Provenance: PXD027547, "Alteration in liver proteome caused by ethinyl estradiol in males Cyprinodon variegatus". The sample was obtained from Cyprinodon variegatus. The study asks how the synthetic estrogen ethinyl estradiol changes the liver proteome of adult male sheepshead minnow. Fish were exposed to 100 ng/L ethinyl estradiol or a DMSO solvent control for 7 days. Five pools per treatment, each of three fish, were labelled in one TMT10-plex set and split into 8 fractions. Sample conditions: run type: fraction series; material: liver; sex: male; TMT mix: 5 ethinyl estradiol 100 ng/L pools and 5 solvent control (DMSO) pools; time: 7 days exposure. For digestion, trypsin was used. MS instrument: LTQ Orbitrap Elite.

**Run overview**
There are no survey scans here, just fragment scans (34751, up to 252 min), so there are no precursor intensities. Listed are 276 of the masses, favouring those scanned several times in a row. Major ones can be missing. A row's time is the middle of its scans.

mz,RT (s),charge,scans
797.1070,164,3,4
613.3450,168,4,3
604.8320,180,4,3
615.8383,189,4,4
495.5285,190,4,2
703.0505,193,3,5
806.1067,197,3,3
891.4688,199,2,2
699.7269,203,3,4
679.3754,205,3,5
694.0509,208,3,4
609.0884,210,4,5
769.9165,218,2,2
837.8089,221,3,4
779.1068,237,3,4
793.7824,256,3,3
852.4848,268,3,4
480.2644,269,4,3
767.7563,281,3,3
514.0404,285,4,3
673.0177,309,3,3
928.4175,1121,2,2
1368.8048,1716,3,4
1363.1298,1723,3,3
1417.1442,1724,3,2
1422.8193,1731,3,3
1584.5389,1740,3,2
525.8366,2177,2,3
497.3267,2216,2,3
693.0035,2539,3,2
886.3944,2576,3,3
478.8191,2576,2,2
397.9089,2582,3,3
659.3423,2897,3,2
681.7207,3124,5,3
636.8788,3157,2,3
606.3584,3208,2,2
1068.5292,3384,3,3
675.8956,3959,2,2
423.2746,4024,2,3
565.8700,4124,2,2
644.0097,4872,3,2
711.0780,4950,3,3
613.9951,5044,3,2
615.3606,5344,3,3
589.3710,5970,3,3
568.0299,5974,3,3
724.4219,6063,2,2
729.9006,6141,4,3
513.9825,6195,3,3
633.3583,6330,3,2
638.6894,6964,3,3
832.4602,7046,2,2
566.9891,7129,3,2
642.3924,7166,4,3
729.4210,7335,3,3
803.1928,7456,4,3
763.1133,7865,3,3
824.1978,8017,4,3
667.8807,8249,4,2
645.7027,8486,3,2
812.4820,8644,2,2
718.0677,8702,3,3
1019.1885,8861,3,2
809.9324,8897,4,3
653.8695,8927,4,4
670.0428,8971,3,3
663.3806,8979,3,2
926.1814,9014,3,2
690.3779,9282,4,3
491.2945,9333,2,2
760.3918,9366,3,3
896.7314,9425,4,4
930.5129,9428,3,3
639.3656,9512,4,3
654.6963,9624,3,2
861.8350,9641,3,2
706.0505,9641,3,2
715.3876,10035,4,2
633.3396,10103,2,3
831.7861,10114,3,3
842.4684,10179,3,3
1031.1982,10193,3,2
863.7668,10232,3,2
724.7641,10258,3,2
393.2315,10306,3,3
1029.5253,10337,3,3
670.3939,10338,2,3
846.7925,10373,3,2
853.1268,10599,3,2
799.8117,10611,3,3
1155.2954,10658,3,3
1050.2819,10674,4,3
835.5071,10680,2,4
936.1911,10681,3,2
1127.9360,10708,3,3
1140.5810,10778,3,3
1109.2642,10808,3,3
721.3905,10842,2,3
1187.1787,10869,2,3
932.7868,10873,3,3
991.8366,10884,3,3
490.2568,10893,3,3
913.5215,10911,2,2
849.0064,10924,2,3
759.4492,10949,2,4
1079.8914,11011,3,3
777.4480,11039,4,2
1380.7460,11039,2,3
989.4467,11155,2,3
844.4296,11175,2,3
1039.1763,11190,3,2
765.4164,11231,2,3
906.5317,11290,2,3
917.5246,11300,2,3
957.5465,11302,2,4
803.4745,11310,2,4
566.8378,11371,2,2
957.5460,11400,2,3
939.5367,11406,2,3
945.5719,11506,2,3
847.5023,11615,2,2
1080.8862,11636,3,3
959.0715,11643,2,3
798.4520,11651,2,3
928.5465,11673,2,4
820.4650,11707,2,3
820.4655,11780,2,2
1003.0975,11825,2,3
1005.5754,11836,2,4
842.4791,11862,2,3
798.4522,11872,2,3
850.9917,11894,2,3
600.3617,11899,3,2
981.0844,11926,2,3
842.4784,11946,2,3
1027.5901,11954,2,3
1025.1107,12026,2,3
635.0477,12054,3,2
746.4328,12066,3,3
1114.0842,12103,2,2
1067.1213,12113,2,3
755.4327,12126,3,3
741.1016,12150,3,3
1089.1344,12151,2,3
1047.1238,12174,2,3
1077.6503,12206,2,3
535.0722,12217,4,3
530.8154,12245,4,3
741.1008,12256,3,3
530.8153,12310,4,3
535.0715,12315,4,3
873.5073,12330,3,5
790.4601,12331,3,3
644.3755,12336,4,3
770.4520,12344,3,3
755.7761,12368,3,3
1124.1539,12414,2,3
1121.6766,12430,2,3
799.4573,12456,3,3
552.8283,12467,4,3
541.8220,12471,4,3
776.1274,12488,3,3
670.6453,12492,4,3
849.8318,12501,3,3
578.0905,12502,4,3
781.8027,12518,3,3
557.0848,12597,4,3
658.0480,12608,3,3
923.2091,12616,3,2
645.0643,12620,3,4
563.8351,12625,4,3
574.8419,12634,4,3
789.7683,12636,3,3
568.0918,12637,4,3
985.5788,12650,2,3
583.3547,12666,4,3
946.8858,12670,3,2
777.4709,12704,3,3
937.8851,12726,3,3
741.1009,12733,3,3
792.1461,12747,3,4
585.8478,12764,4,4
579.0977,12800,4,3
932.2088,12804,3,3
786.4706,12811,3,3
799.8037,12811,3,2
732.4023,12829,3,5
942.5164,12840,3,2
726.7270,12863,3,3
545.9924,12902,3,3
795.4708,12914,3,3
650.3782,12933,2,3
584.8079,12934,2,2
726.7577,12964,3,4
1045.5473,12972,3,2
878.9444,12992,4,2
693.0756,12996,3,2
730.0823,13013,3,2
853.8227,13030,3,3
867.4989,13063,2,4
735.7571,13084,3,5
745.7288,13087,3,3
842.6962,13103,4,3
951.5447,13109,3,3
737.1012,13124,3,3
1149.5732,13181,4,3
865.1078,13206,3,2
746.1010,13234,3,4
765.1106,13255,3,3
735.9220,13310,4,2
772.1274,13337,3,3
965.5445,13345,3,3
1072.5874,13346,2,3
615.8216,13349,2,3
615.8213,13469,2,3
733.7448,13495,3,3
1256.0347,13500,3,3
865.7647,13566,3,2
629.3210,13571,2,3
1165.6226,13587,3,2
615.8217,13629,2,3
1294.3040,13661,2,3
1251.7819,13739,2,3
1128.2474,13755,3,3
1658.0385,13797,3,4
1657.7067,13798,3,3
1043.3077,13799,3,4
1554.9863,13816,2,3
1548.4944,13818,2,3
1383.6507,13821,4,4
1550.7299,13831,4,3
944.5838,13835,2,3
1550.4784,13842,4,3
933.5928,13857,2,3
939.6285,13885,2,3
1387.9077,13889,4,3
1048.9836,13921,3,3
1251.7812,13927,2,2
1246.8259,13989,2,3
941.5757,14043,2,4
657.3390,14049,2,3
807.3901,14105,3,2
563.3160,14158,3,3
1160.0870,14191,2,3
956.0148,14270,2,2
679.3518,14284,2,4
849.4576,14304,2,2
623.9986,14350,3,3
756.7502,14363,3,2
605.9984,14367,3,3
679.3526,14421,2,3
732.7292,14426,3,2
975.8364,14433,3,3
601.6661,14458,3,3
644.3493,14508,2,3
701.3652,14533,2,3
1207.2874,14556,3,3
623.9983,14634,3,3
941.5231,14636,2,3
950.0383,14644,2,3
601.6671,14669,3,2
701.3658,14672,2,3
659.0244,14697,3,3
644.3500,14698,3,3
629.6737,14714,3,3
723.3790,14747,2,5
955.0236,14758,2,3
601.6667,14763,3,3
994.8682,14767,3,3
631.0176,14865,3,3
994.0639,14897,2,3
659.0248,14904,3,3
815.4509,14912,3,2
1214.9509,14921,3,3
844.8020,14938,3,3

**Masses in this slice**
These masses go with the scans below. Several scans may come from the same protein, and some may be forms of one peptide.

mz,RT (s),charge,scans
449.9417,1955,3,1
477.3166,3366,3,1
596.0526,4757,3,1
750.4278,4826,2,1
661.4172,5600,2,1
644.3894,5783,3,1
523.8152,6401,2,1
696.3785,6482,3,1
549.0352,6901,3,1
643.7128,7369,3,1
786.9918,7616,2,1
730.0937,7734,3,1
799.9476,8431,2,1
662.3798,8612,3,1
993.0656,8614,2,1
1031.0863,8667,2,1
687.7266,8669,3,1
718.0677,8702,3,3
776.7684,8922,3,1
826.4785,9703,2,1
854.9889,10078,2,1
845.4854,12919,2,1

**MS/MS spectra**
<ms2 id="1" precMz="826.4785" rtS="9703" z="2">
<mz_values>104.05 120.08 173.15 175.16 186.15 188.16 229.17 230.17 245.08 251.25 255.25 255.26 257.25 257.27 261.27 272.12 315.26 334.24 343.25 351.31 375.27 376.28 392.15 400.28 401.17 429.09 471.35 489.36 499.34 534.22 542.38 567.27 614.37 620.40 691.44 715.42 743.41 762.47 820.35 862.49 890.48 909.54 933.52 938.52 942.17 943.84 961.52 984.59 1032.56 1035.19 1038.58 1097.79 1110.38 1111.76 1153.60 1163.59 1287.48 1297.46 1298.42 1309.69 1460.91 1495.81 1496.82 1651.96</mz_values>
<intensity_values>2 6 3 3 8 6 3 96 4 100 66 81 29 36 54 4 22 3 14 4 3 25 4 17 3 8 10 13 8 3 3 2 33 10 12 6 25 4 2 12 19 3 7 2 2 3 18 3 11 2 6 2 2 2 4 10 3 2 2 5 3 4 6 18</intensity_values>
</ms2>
Best hit: [TMT6plex]-IGVDEFAAMIK[TMT6plex]
Probability correct: 99%
Marked peaks:
- imm. M, 104.05
- imm. F, 120.08
- whole tag, 230.17
- GVD internal, 272.12
- a1, 315.26
- b1, 343.25
- y1, 376.28
- DEF internal, 392.15
- b2, 400.28
- GVDE internal, 401.17
- a3, 471.35
- y2, 489.36
- b3, 499.34
- b4, 614.37
- y3, 620.40
- y4, 691.44
- a5, 715.42
- b5, 743.41
- y5, 762.47
- a6, 862.49
- b6, 890.48
- y6, 909.54
- a7, 933.52
- b7, 961.52
- b8, 1032.56
- y7, 1038.58
- y8, 1153.60
- b9, 1163.59
- parent, 1651.96

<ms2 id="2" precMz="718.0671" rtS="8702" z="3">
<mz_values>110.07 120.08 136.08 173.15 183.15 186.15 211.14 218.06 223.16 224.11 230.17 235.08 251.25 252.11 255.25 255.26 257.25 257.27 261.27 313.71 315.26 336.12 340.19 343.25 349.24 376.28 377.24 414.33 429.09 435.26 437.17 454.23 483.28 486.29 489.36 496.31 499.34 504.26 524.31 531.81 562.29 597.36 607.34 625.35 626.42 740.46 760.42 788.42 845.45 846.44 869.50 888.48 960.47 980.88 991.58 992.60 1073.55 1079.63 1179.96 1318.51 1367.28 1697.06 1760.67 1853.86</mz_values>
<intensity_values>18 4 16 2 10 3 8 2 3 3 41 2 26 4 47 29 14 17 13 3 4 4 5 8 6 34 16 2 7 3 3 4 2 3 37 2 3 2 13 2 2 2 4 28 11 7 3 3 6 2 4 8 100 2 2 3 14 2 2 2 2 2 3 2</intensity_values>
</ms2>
Best hit: [TMT6plex]-FFTYGDLPLENHLK[TMT6plex]
Probability correct: 99%
Marked peaks:
- imm. H, 110.07
- imm. F, 120.08
- imm. Y, 136.08
- LP-CO internal, 183.15
- LP internal, 211.14
- NH-CO internal, 224.11
- whole tag, 230.17
- NH internal, 252.11
- y3^2, 313.71
- YGD internal, 336.12
- PLE internal, 340.19
- a1, 349.24
- y1, 376.28
- b1, 377.24
- y5^2, 435.26
- TYGD internal, 437.17
- PLEN internal, 454.23
- y6-NH3^2, 483.28
- y2, 489.36
- a2, 496.31
- b2, 524.31
- y7-NH3^2, 531.81
- a3, 597.36
- b3-H2O, 607.34
- b3, 625.35
- y3, 626.42
- y4, 740.46
- a4, 760.42
- b4, 788.42
- b5, 845.45
- y5, 869.50
- y13^2, 888.48
- b6, 960.47
- b7, 1073.55
- y7, 1079.63

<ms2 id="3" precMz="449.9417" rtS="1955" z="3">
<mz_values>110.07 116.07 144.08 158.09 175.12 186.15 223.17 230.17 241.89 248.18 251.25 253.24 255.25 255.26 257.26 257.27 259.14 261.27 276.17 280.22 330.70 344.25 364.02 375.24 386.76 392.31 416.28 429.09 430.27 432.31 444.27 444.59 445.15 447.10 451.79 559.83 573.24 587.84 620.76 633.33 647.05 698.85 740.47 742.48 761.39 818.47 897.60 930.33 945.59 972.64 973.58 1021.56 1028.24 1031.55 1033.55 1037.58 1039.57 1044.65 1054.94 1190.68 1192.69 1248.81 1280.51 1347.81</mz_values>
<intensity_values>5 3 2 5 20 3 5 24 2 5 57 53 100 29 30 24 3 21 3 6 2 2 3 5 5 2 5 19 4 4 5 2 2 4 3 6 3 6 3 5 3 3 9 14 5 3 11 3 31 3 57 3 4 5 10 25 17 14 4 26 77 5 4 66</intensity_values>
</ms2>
Best hit: [TMT6plex]-K[TMT6plex]QGSNVTR
Probability correct: 90%
Marked peaks:
- y1-NH3, 158.09
- y1, 175.12
- whole tag, 230.17
- y2-NH3, 259.14
- y2, 276.17
- y3, 375.24
- b3^2, 386.76
- b4^2, 430.27
- parent-NH3^3, 444.27
- y6, 633.33
- y7, 761.39
- a5, 945.59
- b5, 973.58
- parent, 1347.81

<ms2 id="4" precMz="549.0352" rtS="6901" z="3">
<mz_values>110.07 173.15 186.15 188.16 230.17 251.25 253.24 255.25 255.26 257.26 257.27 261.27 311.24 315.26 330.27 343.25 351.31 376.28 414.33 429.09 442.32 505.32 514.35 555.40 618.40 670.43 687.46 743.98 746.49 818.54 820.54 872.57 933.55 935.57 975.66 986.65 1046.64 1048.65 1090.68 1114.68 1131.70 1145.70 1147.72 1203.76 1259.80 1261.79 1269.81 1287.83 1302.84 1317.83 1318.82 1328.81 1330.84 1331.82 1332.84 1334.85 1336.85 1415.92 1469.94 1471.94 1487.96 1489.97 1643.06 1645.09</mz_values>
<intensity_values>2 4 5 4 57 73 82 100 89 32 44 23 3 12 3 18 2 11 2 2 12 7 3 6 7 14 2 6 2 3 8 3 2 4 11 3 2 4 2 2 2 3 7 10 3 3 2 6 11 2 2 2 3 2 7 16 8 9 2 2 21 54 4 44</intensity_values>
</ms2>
Best hit: [TMT6plex]-LVLDK[TMT6plex]LEK[TMT6plex]
Probability correct: 90%
Marked peaks:
- whole tag, 230.17
- a1, 315.26
- b1, 343.25
- y1, 376.28
- a2, 414.33
- b2, 442.32
- y2, 505.32
- b5^2, 514.35
- b3, 555.40
- y3, 618.40
- b4, 670.43
- y4, 975.66
- y5, 1090.68
- y6, 1203.76
- b7, 1269.81
- y7, 1302.84
- parent, 1645.09

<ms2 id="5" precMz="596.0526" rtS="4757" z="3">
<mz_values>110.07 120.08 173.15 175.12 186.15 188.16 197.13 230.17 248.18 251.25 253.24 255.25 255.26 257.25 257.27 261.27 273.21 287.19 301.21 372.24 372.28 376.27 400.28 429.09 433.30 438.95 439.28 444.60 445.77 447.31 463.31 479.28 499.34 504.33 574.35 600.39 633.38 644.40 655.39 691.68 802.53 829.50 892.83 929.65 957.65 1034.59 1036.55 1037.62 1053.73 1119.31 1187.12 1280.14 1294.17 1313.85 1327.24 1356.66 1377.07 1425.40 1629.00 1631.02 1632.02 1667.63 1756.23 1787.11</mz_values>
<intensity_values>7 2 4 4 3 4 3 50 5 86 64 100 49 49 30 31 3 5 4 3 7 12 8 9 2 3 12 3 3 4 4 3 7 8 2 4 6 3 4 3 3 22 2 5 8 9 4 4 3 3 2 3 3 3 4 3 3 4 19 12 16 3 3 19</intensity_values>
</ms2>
Best hit: [TMT6plex]-GIVTK[TMT6plex]PVEGAK[TMT6plex]
Probability correct: 90%
Marked peaks:
- whole tag, 230.17
- b1, 287.19
- a2, 372.28
- y1, 376.27
- b2, 400.28
- y2, 447.31
- b3, 499.34
- y3, 504.33
- b4, 600.39
- y4, 633.38
- y8^2, 644.40
- y6, 829.50
- a5, 929.65
- b5, 957.65

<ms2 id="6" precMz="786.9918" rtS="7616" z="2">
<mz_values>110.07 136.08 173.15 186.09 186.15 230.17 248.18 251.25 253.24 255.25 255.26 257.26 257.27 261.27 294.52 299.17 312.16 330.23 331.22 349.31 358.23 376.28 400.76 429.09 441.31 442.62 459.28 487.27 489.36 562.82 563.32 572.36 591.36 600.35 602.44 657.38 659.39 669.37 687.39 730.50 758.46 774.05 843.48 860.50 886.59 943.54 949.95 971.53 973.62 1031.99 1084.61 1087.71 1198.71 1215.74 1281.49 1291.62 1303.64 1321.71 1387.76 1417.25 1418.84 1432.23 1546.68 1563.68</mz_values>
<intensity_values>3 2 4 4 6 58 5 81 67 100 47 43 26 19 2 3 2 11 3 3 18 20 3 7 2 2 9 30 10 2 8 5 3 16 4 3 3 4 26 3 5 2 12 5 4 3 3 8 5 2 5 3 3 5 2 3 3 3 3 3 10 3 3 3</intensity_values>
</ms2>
Best hit: [TMT6plex]-QELSVGQLLK[TMT6plex]
Probability correct: 99%
Marked peaks:
- whole tag, 230.17
- GQL internal, 299.17
- a1, 330.23
- b1, 358.23
- y1, 376.28
- a2, 459.28
- b2, 487.27
- y2, 489.36
- a3, 572.36
- b3, 600.35
- y3, 602.44
- a4, 659.39
- b4-H2O, 669.37
- b4, 687.39
- y4, 730.50
- b6, 843.48
- y6, 886.59
- a7, 943.54
- b7, 971.53
- y7, 973.62
- b8, 1084.61
- y9-NH3, 1198.71
- y9, 1215.74

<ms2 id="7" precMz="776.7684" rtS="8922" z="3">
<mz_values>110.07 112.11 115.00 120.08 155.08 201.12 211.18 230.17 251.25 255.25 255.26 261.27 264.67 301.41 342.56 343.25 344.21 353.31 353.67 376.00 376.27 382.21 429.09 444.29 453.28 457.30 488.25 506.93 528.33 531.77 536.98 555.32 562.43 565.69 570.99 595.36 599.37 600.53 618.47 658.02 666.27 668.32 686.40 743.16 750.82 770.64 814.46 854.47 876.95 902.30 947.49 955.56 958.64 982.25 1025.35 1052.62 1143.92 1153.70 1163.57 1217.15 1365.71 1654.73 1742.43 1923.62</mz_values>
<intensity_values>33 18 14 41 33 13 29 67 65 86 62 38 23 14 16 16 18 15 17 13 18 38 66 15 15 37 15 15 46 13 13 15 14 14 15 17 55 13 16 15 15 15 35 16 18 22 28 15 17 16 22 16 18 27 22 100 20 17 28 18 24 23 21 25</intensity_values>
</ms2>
Best hit: [TMT6plex]-NLAASQFSDIPGVQVQGVLR
Probability correct: 99%
Marked peaks:
- imm. F, 120.08
- whole tag, 230.17
- b1, 344.21
- PGVQ internal, 382.21
- y4, 444.29
- b2, 457.30
- b3, 528.33
- y5-NH3, 555.32
- b4, 599.37
- b5, 686.40
- b6, 814.46
- y9, 955.56
- y10, 1052.62
- b9, 1163.57

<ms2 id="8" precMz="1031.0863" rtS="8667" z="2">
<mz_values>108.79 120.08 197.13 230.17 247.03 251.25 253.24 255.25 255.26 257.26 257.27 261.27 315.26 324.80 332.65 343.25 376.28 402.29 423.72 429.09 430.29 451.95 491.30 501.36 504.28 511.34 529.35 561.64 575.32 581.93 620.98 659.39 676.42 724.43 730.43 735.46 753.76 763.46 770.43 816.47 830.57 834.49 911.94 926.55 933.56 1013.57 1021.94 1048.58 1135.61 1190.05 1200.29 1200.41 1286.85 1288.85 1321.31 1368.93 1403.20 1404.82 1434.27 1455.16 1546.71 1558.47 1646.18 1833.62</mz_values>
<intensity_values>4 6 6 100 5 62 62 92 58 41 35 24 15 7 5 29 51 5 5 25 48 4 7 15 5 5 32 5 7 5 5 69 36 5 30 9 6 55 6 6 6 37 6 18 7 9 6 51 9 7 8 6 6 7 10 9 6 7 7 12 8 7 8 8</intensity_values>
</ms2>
Best hit: [TMT6plex]-LSVFSAVDSPVAPADK[TMT6plex]
Probability correct: 99%
Marked peaks:
- imm. F, 120.08
- PV internal, 197.13
- whole tag, 230.17
- a1, 315.26
- b1, 343.25
- y1, 376.28
- a2, 402.29
- b2, 430.29
- y2, 491.30
- a3, 501.36
- b3-H2O, 511.34
- b3, 529.35
- y4, 659.39
- b4, 676.42
- y5, 730.43
- a5, 735.46
- b5, 763.46
- b6, 834.49
- y7, 926.55
- b7, 933.56
- b8, 1048.58

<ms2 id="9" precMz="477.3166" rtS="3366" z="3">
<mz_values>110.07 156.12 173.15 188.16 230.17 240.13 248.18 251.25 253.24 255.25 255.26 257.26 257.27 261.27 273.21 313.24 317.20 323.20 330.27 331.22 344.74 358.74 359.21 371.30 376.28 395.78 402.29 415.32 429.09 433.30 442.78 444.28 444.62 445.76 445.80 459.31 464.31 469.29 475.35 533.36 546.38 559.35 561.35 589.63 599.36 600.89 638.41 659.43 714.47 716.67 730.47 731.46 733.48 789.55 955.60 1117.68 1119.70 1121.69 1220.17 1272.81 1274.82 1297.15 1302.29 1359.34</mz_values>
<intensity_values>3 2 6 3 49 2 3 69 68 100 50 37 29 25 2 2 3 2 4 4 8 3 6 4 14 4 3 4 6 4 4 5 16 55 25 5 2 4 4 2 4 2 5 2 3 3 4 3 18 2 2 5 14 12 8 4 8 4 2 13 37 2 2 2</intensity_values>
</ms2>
Best hit: [TMT6plex]-EK[TMT6plex]PAAVK[TMT6plex]
Probability correct: 80%
Next best: something else (20%)
Marked peaks:
- whole tag, 230.17
- a1, 331.22
- b2^2, 358.74
- b1, 359.21
- y1, 376.28
- b4^2, 442.78
- y2, 475.35
- y3, 546.38
- y5, 714.47
- b5, 955.60

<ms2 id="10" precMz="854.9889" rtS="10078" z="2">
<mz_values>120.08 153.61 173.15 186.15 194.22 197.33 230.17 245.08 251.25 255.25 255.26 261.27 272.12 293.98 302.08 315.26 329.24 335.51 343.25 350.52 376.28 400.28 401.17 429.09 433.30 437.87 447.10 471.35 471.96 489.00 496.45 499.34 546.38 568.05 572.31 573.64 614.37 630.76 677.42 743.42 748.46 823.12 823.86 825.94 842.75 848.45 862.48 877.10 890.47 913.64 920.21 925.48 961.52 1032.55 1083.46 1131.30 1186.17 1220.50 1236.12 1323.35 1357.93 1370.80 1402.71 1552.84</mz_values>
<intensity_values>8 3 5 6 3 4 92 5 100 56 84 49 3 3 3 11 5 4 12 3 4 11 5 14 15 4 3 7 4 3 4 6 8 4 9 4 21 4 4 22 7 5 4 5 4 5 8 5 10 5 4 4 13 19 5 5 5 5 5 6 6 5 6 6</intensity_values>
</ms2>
Compared with scan 1, this peptide measures about 57.02 Da heavier. Shared peaks include scan 1's b1, b2, b3, b4, b5, b6, b7 and b8. Moved by the same mass: that scan's y1 to 433.30 (y2 here), y2 to 546.38 (y3 here), y3 to 677.42 (y4 here), y4 to 748.46 (y5 here).
Best hit: [TMT6plex]-IGVDEFAAMIK[TMT6plex]G
Probability correct: 99%
Marked peaks:
- imm. F, 120.08
- whole tag, 230.17
- GVD internal, 272.12
- a1, 315.26
- b1, 343.25
- b2, 400.28
- GVDE internal, 401.17
- y2, 433.30
- a3, 471.35
- b3, 499.34
- y3, 546.38
- b4, 614.37
- y4, 677.42
- b5, 743.42
- y5, 748.46
- a6, 862.48
- b6, 890.47
- b7, 961.52
- b8, 1032.55

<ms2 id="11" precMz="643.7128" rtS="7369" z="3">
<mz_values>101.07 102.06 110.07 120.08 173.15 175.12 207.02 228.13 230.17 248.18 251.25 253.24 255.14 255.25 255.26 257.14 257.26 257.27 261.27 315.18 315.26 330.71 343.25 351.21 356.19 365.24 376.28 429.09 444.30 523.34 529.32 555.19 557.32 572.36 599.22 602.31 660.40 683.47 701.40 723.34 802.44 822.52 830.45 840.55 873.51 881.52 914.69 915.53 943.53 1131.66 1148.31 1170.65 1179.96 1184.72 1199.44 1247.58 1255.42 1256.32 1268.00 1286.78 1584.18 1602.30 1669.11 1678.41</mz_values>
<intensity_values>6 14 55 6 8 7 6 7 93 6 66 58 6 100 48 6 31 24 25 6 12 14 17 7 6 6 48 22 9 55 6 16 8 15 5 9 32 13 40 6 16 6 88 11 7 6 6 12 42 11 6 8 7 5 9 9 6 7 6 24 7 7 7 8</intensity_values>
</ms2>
Best hit: [TMT6plex]-LTQEELINVHFK[TMT6plex]
Probability correct: 99%
Marked peaks:
- imm. Q, 101.07
- imm. E, 102.06
- imm. H, 110.07
- imm. F, 120.08
- whole tag, 230.17
- a1, 315.26
- y3^2, 330.71
- b1, 343.25
- y1, 376.28
- b2, 444.30
- y2, 523.34
- b3, 572.36
- y3, 660.40
- b4, 701.40
- b5, 830.45
- y5, 873.51
- a6, 915.53
- b6, 943.53
- b8, 1170.65

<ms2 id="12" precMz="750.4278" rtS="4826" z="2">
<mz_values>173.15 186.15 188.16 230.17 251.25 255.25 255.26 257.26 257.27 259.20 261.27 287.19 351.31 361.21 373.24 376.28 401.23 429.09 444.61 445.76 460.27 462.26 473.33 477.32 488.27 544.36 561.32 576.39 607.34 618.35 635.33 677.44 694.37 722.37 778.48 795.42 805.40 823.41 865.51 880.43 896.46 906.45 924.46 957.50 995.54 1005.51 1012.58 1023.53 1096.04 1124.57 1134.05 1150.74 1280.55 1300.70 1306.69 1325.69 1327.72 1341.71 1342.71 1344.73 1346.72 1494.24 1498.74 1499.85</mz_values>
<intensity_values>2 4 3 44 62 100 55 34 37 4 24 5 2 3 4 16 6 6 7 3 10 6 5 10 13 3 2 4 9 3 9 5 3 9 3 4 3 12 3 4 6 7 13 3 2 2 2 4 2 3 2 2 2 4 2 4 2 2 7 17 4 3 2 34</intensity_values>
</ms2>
Best hit: [TMT6plex]-GNSFSTTVTK[TMT6plex]
Probability correct: 99%
Marked peaks:
- whole tag, 230.17
- a1, 259.20
- b1, 287.19
- a2, 373.24
- y1, 376.28
- b2, 401.23
- a3, 460.27
- y2, 477.32
- b3, 488.27
- y3, 576.39
- y9^2, 607.34
- b4, 635.33
- y4, 677.44
- a5, 694.37
- b5, 722.37
- y5, 778.48
- a6, 795.42
- b6-H2O, 805.40
- b6, 823.41
- y6, 865.51
- a7, 896.46
- b7-H2O, 906.45
- b7, 924.46
- a8, 995.54
- b8-H2O, 1005.51
- y7, 1012.58
- b8, 1023.53
- b9, 1124.57
- parent, 1499.85
Further peaks fit a co-eluting peptide: [TMT6plex]-MTVGPAGNAPK[TMT6plex], 2+, precursor 750.94. Ions: b2 462.26, y2 473.33, y3 544.36, b3 561.32, b4 618.35, b8 957.50

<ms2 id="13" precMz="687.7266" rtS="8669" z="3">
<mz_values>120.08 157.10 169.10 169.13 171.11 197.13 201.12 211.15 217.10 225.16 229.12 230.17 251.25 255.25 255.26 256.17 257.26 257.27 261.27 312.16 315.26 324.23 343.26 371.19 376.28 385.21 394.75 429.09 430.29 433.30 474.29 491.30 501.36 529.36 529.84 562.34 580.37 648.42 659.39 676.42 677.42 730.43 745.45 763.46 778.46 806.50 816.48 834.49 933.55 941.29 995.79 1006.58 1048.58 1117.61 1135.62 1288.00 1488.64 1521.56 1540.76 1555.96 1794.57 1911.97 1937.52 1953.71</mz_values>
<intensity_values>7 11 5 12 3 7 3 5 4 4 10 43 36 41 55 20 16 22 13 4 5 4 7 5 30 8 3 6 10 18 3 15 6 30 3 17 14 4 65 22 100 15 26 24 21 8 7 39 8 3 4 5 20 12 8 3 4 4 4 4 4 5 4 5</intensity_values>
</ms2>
Same neutral mass as scan 8, in a different charge state and at about the same time. Shared peaks include scan 8's b5, b6, b7, b8, y1, y2, y4 and y5.
Best hit: [TMT6plex]-LSVFSAVDSPVAPADK[TMT6plex]
Probability correct: 99%
Marked peaks:
- imm. F, 120.08
- whole tag, 230.17
- a1, 315.26
- b1, 343.26
- y1, 376.28
- b2, 430.29
- y2, 491.30
- a3, 501.36
- b3, 529.36
- y3, 562.34
- a4, 648.42
- y4, 659.39
- b4, 676.42
- y5, 730.43
- b5-H2O, 745.45
- b5, 763.46
- a6, 806.50
- b6-H2O, 816.48
- b6, 834.49
- b7, 933.55
- b8, 1048.58
- b9-H2O, 1117.61
- b9, 1135.62

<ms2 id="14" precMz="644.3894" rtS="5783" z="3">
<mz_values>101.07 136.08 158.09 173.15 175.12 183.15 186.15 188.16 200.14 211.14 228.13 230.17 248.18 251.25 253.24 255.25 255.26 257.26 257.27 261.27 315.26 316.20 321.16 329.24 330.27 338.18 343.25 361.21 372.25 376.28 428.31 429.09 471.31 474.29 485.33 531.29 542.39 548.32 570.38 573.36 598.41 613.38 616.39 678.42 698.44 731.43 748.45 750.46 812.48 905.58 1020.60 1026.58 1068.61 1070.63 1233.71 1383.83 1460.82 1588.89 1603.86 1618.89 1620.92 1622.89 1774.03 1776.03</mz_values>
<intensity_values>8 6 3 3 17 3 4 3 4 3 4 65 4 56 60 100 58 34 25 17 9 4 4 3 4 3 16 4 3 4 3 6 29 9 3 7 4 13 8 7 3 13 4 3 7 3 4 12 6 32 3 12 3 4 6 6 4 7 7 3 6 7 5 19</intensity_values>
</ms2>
Best hit: [TMT6plex]-LQVQNVDK[TMT6plex]PLYR
Probability correct: 99%
Marked peaks:
- imm. Q, 101.07
- imm. Y, 136.08
- y1-NH3, 158.09
- y1, 175.12
- whole tag, 230.17
- a1, 315.26
- y2-NH3, 321.16
- y2, 338.18
- b1, 343.25
- b2, 471.31
- y4-NH3, 531.29
- a3, 542.39
- y4, 548.32
- b3, 570.38
- b4, 698.44
- b5, 812.48
- y5, 905.58
- y6, 1020.60
- b7, 1026.58
- y8, 1233.71
- b8, 1383.83
- y11, 1588.89

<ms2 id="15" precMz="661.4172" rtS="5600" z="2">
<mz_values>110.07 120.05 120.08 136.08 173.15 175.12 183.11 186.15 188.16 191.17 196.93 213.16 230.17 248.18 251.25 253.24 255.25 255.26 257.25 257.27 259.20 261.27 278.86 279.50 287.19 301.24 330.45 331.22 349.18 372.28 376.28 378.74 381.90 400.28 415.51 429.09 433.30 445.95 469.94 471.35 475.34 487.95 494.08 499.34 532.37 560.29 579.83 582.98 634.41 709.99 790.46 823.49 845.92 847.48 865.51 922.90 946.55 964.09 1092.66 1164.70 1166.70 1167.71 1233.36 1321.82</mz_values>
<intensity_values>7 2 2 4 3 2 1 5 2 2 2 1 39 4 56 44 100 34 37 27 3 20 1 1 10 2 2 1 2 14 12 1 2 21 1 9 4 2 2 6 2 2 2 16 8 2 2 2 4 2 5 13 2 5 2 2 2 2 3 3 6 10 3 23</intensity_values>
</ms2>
Best hit: [TMT6plex]-GLVYQGVK[TMT6plex]
Probability correct: 99%
Marked peaks:
- imm. Y, 136.08
- whole tag, 230.17
- a1, 259.20
- b1, 287.19
- a2, 372.28
- y1, 376.28
- b2, 400.28
- a3, 471.35
- y2, 475.34
- b3, 499.34
- y3, 532.37
- b5, 790.46
- y5, 823.49
- b6, 847.48
- b7, 946.55
- parent, 1321.82

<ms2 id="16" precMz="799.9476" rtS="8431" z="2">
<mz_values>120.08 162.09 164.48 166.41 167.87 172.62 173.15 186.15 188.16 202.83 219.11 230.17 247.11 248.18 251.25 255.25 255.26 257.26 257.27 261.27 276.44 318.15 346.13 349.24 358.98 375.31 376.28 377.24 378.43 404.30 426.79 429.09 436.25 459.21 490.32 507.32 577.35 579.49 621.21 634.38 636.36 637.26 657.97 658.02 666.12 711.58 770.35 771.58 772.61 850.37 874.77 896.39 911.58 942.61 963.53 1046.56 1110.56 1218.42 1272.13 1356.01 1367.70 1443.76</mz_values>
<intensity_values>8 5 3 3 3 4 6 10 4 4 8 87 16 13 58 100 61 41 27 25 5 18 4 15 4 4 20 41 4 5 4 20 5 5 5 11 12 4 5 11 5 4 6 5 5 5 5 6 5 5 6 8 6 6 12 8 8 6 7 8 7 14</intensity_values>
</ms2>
Best hit: [TMT6plex]-FLSGITDEMK[TMT6plex]
Probability correct: 99%
Marked peaks:
- imm. F, 120.08
- whole tag, 230.17
- a1, 349.24
- y1, 376.28
- b1, 377.24
- b2, 490.32
- y2, 507.32
- b3, 577.35
- b4, 634.38
- y3, 636.36
- b7, 963.53

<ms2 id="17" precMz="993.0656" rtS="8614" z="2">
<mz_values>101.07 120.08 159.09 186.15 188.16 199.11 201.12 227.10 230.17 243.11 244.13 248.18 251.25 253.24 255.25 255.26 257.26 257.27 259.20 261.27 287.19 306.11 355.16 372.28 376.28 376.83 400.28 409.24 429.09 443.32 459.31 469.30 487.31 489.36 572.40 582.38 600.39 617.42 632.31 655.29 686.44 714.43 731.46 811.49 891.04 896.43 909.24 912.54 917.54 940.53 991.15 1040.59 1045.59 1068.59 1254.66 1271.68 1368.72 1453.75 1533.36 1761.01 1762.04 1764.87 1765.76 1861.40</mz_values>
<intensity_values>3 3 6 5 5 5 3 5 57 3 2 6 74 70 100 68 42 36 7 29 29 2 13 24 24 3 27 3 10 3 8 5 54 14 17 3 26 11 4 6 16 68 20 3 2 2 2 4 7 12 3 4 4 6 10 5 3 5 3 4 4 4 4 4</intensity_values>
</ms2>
Best hit: [TMT6plex]-GISLNPEQWNQLK[TMT6plex]
Probability correct: 99%
Marked peaks:
- imm. Q, 101.07
- imm. W, 159.09
- whole tag, 230.17
- a1, 259.20
- b1, 287.19
- PEQ internal, 355.16
- a2, 372.28
- y1, 376.28
- b2, 400.28
- a3, 459.31
- b3-H2O, 469.30
- b3, 487.31
- y2, 489.36
- a4, 572.40
- b4-H2O, 582.38
- b4, 600.39
- y3, 617.42
- PEQWN internal, 655.29
- a5, 686.44
- b5, 714.43
- y4, 731.46
- b6, 811.49
- a7, 912.54
- y5, 917.54
- b7, 940.53
- a8, 1040.59
- y6, 1045.59
- b8, 1068.59
- b9, 1254.66
- b10, 1368.72

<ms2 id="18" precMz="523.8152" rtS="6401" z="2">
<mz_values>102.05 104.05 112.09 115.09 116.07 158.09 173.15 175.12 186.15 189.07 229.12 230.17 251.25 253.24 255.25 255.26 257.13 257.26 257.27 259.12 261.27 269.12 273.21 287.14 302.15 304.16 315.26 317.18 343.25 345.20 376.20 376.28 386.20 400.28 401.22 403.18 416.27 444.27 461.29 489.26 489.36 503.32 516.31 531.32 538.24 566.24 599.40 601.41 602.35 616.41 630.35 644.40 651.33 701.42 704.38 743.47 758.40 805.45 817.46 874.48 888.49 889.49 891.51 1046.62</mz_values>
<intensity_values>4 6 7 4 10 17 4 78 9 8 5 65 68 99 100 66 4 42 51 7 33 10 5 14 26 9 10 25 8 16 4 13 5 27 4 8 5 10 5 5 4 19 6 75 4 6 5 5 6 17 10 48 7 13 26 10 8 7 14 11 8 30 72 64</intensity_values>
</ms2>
Best hit: [TMT6plex]-LGMLVER
Probability correct: 99%
Marked peaks:
- imm. E, 102.05
- imm. M, 104.05
- imm. R-NH3, 112.09
- y1-NH3, 158.09
- y1, 175.12
- whole tag, 230.17
- y2-NH3, 287.14
- GML internal, 302.15
- y2, 304.16
- a1, 315.26
- b1, 343.25
- y3-NH3, 386.20
- b2, 400.28
- GMLV internal, 401.22
- a3, 503.32
- y4, 516.31
- b3, 531.32
- a4, 616.41
- b4, 644.40
- y6, 704.38
- b5, 743.47
- parent, 1046.62

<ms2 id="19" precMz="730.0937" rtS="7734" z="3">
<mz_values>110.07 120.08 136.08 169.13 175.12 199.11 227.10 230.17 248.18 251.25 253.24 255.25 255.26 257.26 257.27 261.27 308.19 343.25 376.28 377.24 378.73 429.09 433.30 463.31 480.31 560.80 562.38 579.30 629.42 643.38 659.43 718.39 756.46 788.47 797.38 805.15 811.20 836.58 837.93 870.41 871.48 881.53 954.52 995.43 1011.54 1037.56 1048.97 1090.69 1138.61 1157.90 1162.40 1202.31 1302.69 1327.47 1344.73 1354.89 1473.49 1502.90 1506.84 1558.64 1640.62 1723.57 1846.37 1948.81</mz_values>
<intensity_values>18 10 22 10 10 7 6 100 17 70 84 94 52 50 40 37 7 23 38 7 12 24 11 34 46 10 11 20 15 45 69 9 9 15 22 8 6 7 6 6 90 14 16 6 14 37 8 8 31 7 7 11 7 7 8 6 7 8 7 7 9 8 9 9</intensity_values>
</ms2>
Best hit: [TMT6plex]-IHYLDTTTLIEPVSK[TMT6plex]
Probability correct: 99%
Marked peaks:
- imm. H, 110.07
- imm. Y, 136.08
- whole tag, 230.17
- b1, 343.25
- y1, 376.28
- b4^2, 378.73
- y2, 463.31
- b2, 480.31
- y3, 562.38
- b3, 643.38
- y4, 659.43
- b4, 756.46
- y5, 788.47
- b5, 871.48
- b6-H2O, 954.52

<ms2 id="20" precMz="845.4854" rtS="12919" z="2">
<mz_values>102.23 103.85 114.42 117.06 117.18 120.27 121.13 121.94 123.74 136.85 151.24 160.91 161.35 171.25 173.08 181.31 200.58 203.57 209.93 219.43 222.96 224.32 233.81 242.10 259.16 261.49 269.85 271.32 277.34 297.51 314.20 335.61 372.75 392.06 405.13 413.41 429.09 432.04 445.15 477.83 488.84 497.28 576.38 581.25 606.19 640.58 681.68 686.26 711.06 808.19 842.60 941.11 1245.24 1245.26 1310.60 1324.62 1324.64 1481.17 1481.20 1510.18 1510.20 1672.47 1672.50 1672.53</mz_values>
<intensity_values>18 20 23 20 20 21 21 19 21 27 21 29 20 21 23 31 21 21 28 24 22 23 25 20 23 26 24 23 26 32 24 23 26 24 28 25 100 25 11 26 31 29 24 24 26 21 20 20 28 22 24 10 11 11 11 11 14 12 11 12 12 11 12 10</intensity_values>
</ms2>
Best hit: no confident match

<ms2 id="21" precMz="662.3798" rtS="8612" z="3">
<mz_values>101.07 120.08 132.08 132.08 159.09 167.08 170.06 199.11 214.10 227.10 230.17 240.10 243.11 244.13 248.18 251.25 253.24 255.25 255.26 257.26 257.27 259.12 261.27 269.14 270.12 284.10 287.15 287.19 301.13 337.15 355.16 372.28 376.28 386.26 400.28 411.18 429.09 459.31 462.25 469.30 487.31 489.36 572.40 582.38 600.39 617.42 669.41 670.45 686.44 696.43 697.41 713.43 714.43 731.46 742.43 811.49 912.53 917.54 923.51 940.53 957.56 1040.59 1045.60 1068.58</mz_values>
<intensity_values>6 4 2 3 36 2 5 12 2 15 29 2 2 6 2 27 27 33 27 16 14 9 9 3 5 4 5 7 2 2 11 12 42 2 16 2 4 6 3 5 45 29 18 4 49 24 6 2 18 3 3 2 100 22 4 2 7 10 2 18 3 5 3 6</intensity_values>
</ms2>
Same neutral mass as scan 17, at another charge and at about the same time. The peaks in common include scan 17's b7, b8, y1, y2, y3, y4, y5 and y6.
Best hit: [TMT6plex]-GISLNPEQWNQLK[TMT6plex]
Probability correct: 99%
Marked peaks:
- imm. Q, 101.07
- imm. W, 159.09
- PE-CO internal, 199.11
- PE internal, 227.10
- whole tag, 230.17
- NQ internal, 243.11
- b1, 287.19
- WN internal, 301.13
- PEQ-H2O internal, 337.15
- PEQ internal, 355.16
- a2, 372.28
- y1, 376.28
- b2, 400.28
- a3, 459.31
- b3-H2O, 469.30
- b3, 487.31
- y2, 489.36
- a4, 572.40
- b4-H2O, 582.38
- b4, 600.39
- y3, 617.42
- a5, 686.44
- b5-H2O, 696.43
- b5-NH3, 697.41
- b5, 714.43
- y4, 731.46
- b6, 811.49
- a7, 912.53
- y5, 917.54
- b7-NH3, 923.51
- b7, 940.53
- a8, 1040.59
- y6, 1045.60
- b8, 1068.58

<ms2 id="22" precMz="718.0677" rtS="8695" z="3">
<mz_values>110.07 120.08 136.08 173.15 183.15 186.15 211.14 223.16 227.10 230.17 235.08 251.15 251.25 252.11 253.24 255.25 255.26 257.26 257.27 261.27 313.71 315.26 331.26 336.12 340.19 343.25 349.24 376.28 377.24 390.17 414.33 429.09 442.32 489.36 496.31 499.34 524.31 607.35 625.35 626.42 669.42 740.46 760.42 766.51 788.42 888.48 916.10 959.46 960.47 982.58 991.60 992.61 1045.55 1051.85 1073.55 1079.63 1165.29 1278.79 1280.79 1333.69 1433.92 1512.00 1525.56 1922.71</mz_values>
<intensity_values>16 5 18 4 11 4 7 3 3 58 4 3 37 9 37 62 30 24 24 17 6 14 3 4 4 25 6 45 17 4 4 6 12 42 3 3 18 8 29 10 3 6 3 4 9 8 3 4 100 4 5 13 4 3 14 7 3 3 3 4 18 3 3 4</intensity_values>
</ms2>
The same precursor as scan 2 and at about the same time. The peaks in common include that scan's b6, b7, y1, y2, y3, y3^2, y4 and y13^2.
Best hit: [TMT6plex]-FFTYGDLPLENHLK[TMT6plex]
Probability correct: 99%
Marked peaks:
- imm. H, 110.07
- imm. F, 120.08
- imm. Y, 136.08
- LP-CO internal, 183.15
- LP internal, 211.14
- HL-CO internal, 223.16
- whole tag, 230.17
- HL internal, 251.15
- NH internal, 252.11
- y3^2, 313.71
- YGD internal, 336.12
- PLE internal, 340.19
- a1, 349.24
- y1, 376.28
- b1, 377.24
- y2, 489.36
- a2, 496.31
- b2, 524.31
- b3-H2O, 607.35
- b3, 625.35
- y3, 626.42
- y4, 740.46
- a4, 760.42
- b4, 788.42
- y13^2, 888.48
- b6, 960.47
- y6, 982.58
- a7, 1045.55
- b7, 1073.55

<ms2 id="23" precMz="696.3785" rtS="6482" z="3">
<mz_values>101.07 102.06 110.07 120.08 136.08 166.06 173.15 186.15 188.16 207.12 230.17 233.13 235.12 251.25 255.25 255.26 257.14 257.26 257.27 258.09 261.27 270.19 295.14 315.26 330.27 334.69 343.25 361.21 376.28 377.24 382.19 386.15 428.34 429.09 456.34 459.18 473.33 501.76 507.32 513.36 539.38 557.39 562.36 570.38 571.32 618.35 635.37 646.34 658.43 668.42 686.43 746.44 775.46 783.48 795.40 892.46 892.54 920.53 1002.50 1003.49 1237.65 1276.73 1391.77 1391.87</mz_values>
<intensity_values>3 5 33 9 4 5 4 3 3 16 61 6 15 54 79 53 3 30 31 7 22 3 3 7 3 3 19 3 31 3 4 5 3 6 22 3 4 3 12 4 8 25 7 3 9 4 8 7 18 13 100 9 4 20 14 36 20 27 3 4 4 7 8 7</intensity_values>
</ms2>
Best hit: [TMT6plex]-LITEPHFQPC[Carbamidomethyl]QMK[TMT6plex]
Probability correct: 99%
Marked peaks:
- imm. Q, 101.07
- imm. E, 102.06
- imm. H, 110.07
- imm. F, 120.08
- PH-CO internal, 207.12
- whole tag, 230.17
- PH internal, 235.12
- PC[Carbamidomethyl] internal, 258.09
- a1, 315.26
- b1, 343.25
- y1, 376.28
- PHF internal, 382.19
- QPC[Carbamidomethyl] internal, 386.15
- a2, 428.34
- b2, 456.34
- y2, 507.32
- b3-H2O, 539.38
- b3, 557.39
- y3-NH3, 618.35
- y3, 635.37
- a4, 658.43
- b4-H2O, 668.42
- b4, 686.43
- b5, 783.48
- y4, 795.40
- y5, 892.46
- a6, 892.54
- b6, 920.53
- y6-NH3, 1003.49

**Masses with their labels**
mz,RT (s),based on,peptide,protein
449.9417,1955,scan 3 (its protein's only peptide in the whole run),[TMT6plex]-K[TMT6plex]QGSNVTR,Osteoclast-stimulating factor 1 (A0A3Q2G3V6) (rests on one peptide)
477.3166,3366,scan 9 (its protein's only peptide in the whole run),[TMT6plex]-EK[TMT6plex]PAAVK[TMT6plex] (uncertain),"Heterochromatin protein 1 (A0A3Q2DZC7), if the peptide is right (rests on one peptide)"
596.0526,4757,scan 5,[TMT6plex]-GIVTK[TMT6plex]PVEGAK[TMT6plex],Vacuolar protein sorting 13 homolog C (A0A3Q2C888)
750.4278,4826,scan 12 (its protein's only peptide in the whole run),[TMT6plex]-GNSFSTTVTK[TMT6plex],Phenylalanine--tRNA ligase alpha subunit (A0A3Q2CLS3) (rests on one peptide)
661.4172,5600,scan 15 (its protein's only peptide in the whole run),[TMT6plex]-GLVYQGVK[TMT6plex],isoleucine--tRNA ligase (A0A3Q2DK28) (rests on one peptide)
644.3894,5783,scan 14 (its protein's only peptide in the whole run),[TMT6plex]-LQVQNVDK[TMT6plex]PLYR,Mitochondrial basic amino acids transporter (A0A3Q2D4B2) (rests on one peptide)
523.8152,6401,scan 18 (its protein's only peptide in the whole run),[TMT6plex]-LGMLVER,Calumenin b (A0A3Q2CDK3) (rests on one peptide)
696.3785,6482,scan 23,[TMT6plex]-LITEPHFQPC[Carbamidomethyl]QMK[TMT6plex],"Presequence protease, mitochondrial (A0A3Q2GDE1)"
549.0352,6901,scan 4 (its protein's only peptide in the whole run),[TMT6plex]-LVLDK[TMT6plex]LEK[TMT6plex],GTP cyclohydrolase 1 feedback regulatory protein (A0A3Q2GIM1) (rests on one peptide)
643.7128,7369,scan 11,[TMT6plex]-LTQEELINVHFK[TMT6plex],Vacuolar protein sorting 13 homolog C (A0A3Q2C888)
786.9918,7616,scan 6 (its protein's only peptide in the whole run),[TMT6plex]-QELSVGQLLK[TMT6plex],HotDog ACOT-type domain-containing protein (A0A3Q2D9S3) (rests on one peptide)
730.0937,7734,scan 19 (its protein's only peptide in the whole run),[TMT6plex]-IHYLDTTTLIEPVSK[TMT6plex],Adapter molecule crk (A0A3Q2DX88) (rests on one peptide)
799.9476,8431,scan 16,[TMT6plex]-FLSGITDEMK[TMT6plex],"Presequence protease, mitochondrial (A0A3Q2GDE1)"
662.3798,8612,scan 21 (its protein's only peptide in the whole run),[TMT6plex]-GISLNPEQWNQLK[TMT6plex],Activated RNA polymerase II transcriptional coactivator p15 (A0A3Q2GQN5) (rests on one peptide)
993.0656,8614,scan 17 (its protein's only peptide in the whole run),[TMT6plex]-GISLNPEQWNQLK[TMT6plex],Activated RNA polymerase II transcriptional coactivator p15 (A0A3Q2GQN5) (rests on one peptide)
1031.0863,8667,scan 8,[TMT6plex]-LSVFSAVDSPVAPADK[TMT6plex],"Presequence protease, mitochondrial (A0A3Q2GDE1)"
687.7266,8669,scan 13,[TMT6plex]-LSVFSAVDSPVAPADK[TMT6plex],"Presequence protease, mitochondrial (A0A3Q2GDE1)"
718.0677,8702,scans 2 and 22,[TMT6plex]-FFTYGDLPLENHLK[TMT6plex],"Presequence protease, mitochondrial (A0A3Q2GDE1)"
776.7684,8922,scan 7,[TMT6plex]-NLAASQFSDIPGVQVQGVLR,Vacuolar protein sorting 13 homolog C (A0A3Q2C888)
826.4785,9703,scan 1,[TMT6plex]-IGVDEFAAMIK[TMT6plex],Parvalbumin (A0A3Q2CD15)
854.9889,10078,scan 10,[TMT6plex]-IGVDEFAAMIK[TMT6plex]G,Parvalbumin (A0A3Q2CD15)
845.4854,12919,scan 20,no label,-

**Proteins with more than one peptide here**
- Scans 1 and 10: 2 peptides of Parvalbumin (A0A3Q2CD15). These scans cover residues 118-129 of its 129 residues.
- Scans 2, 8, 13, 16, 22 and 23: 4 peptides of Presequence protease, mitochondrial (A0A3Q2GDE1). These scans cover residues 263-276, 831-843, 946-961 and 966-975 of its 1026 residues.
- Scans 5, 7 and 11: 3 peptides of Vacuolar protein sorting 13 homolog C (A0A3Q2C888). These scans cover residues 128-139, 535-554 and 2582-2592 of its 2798 residues.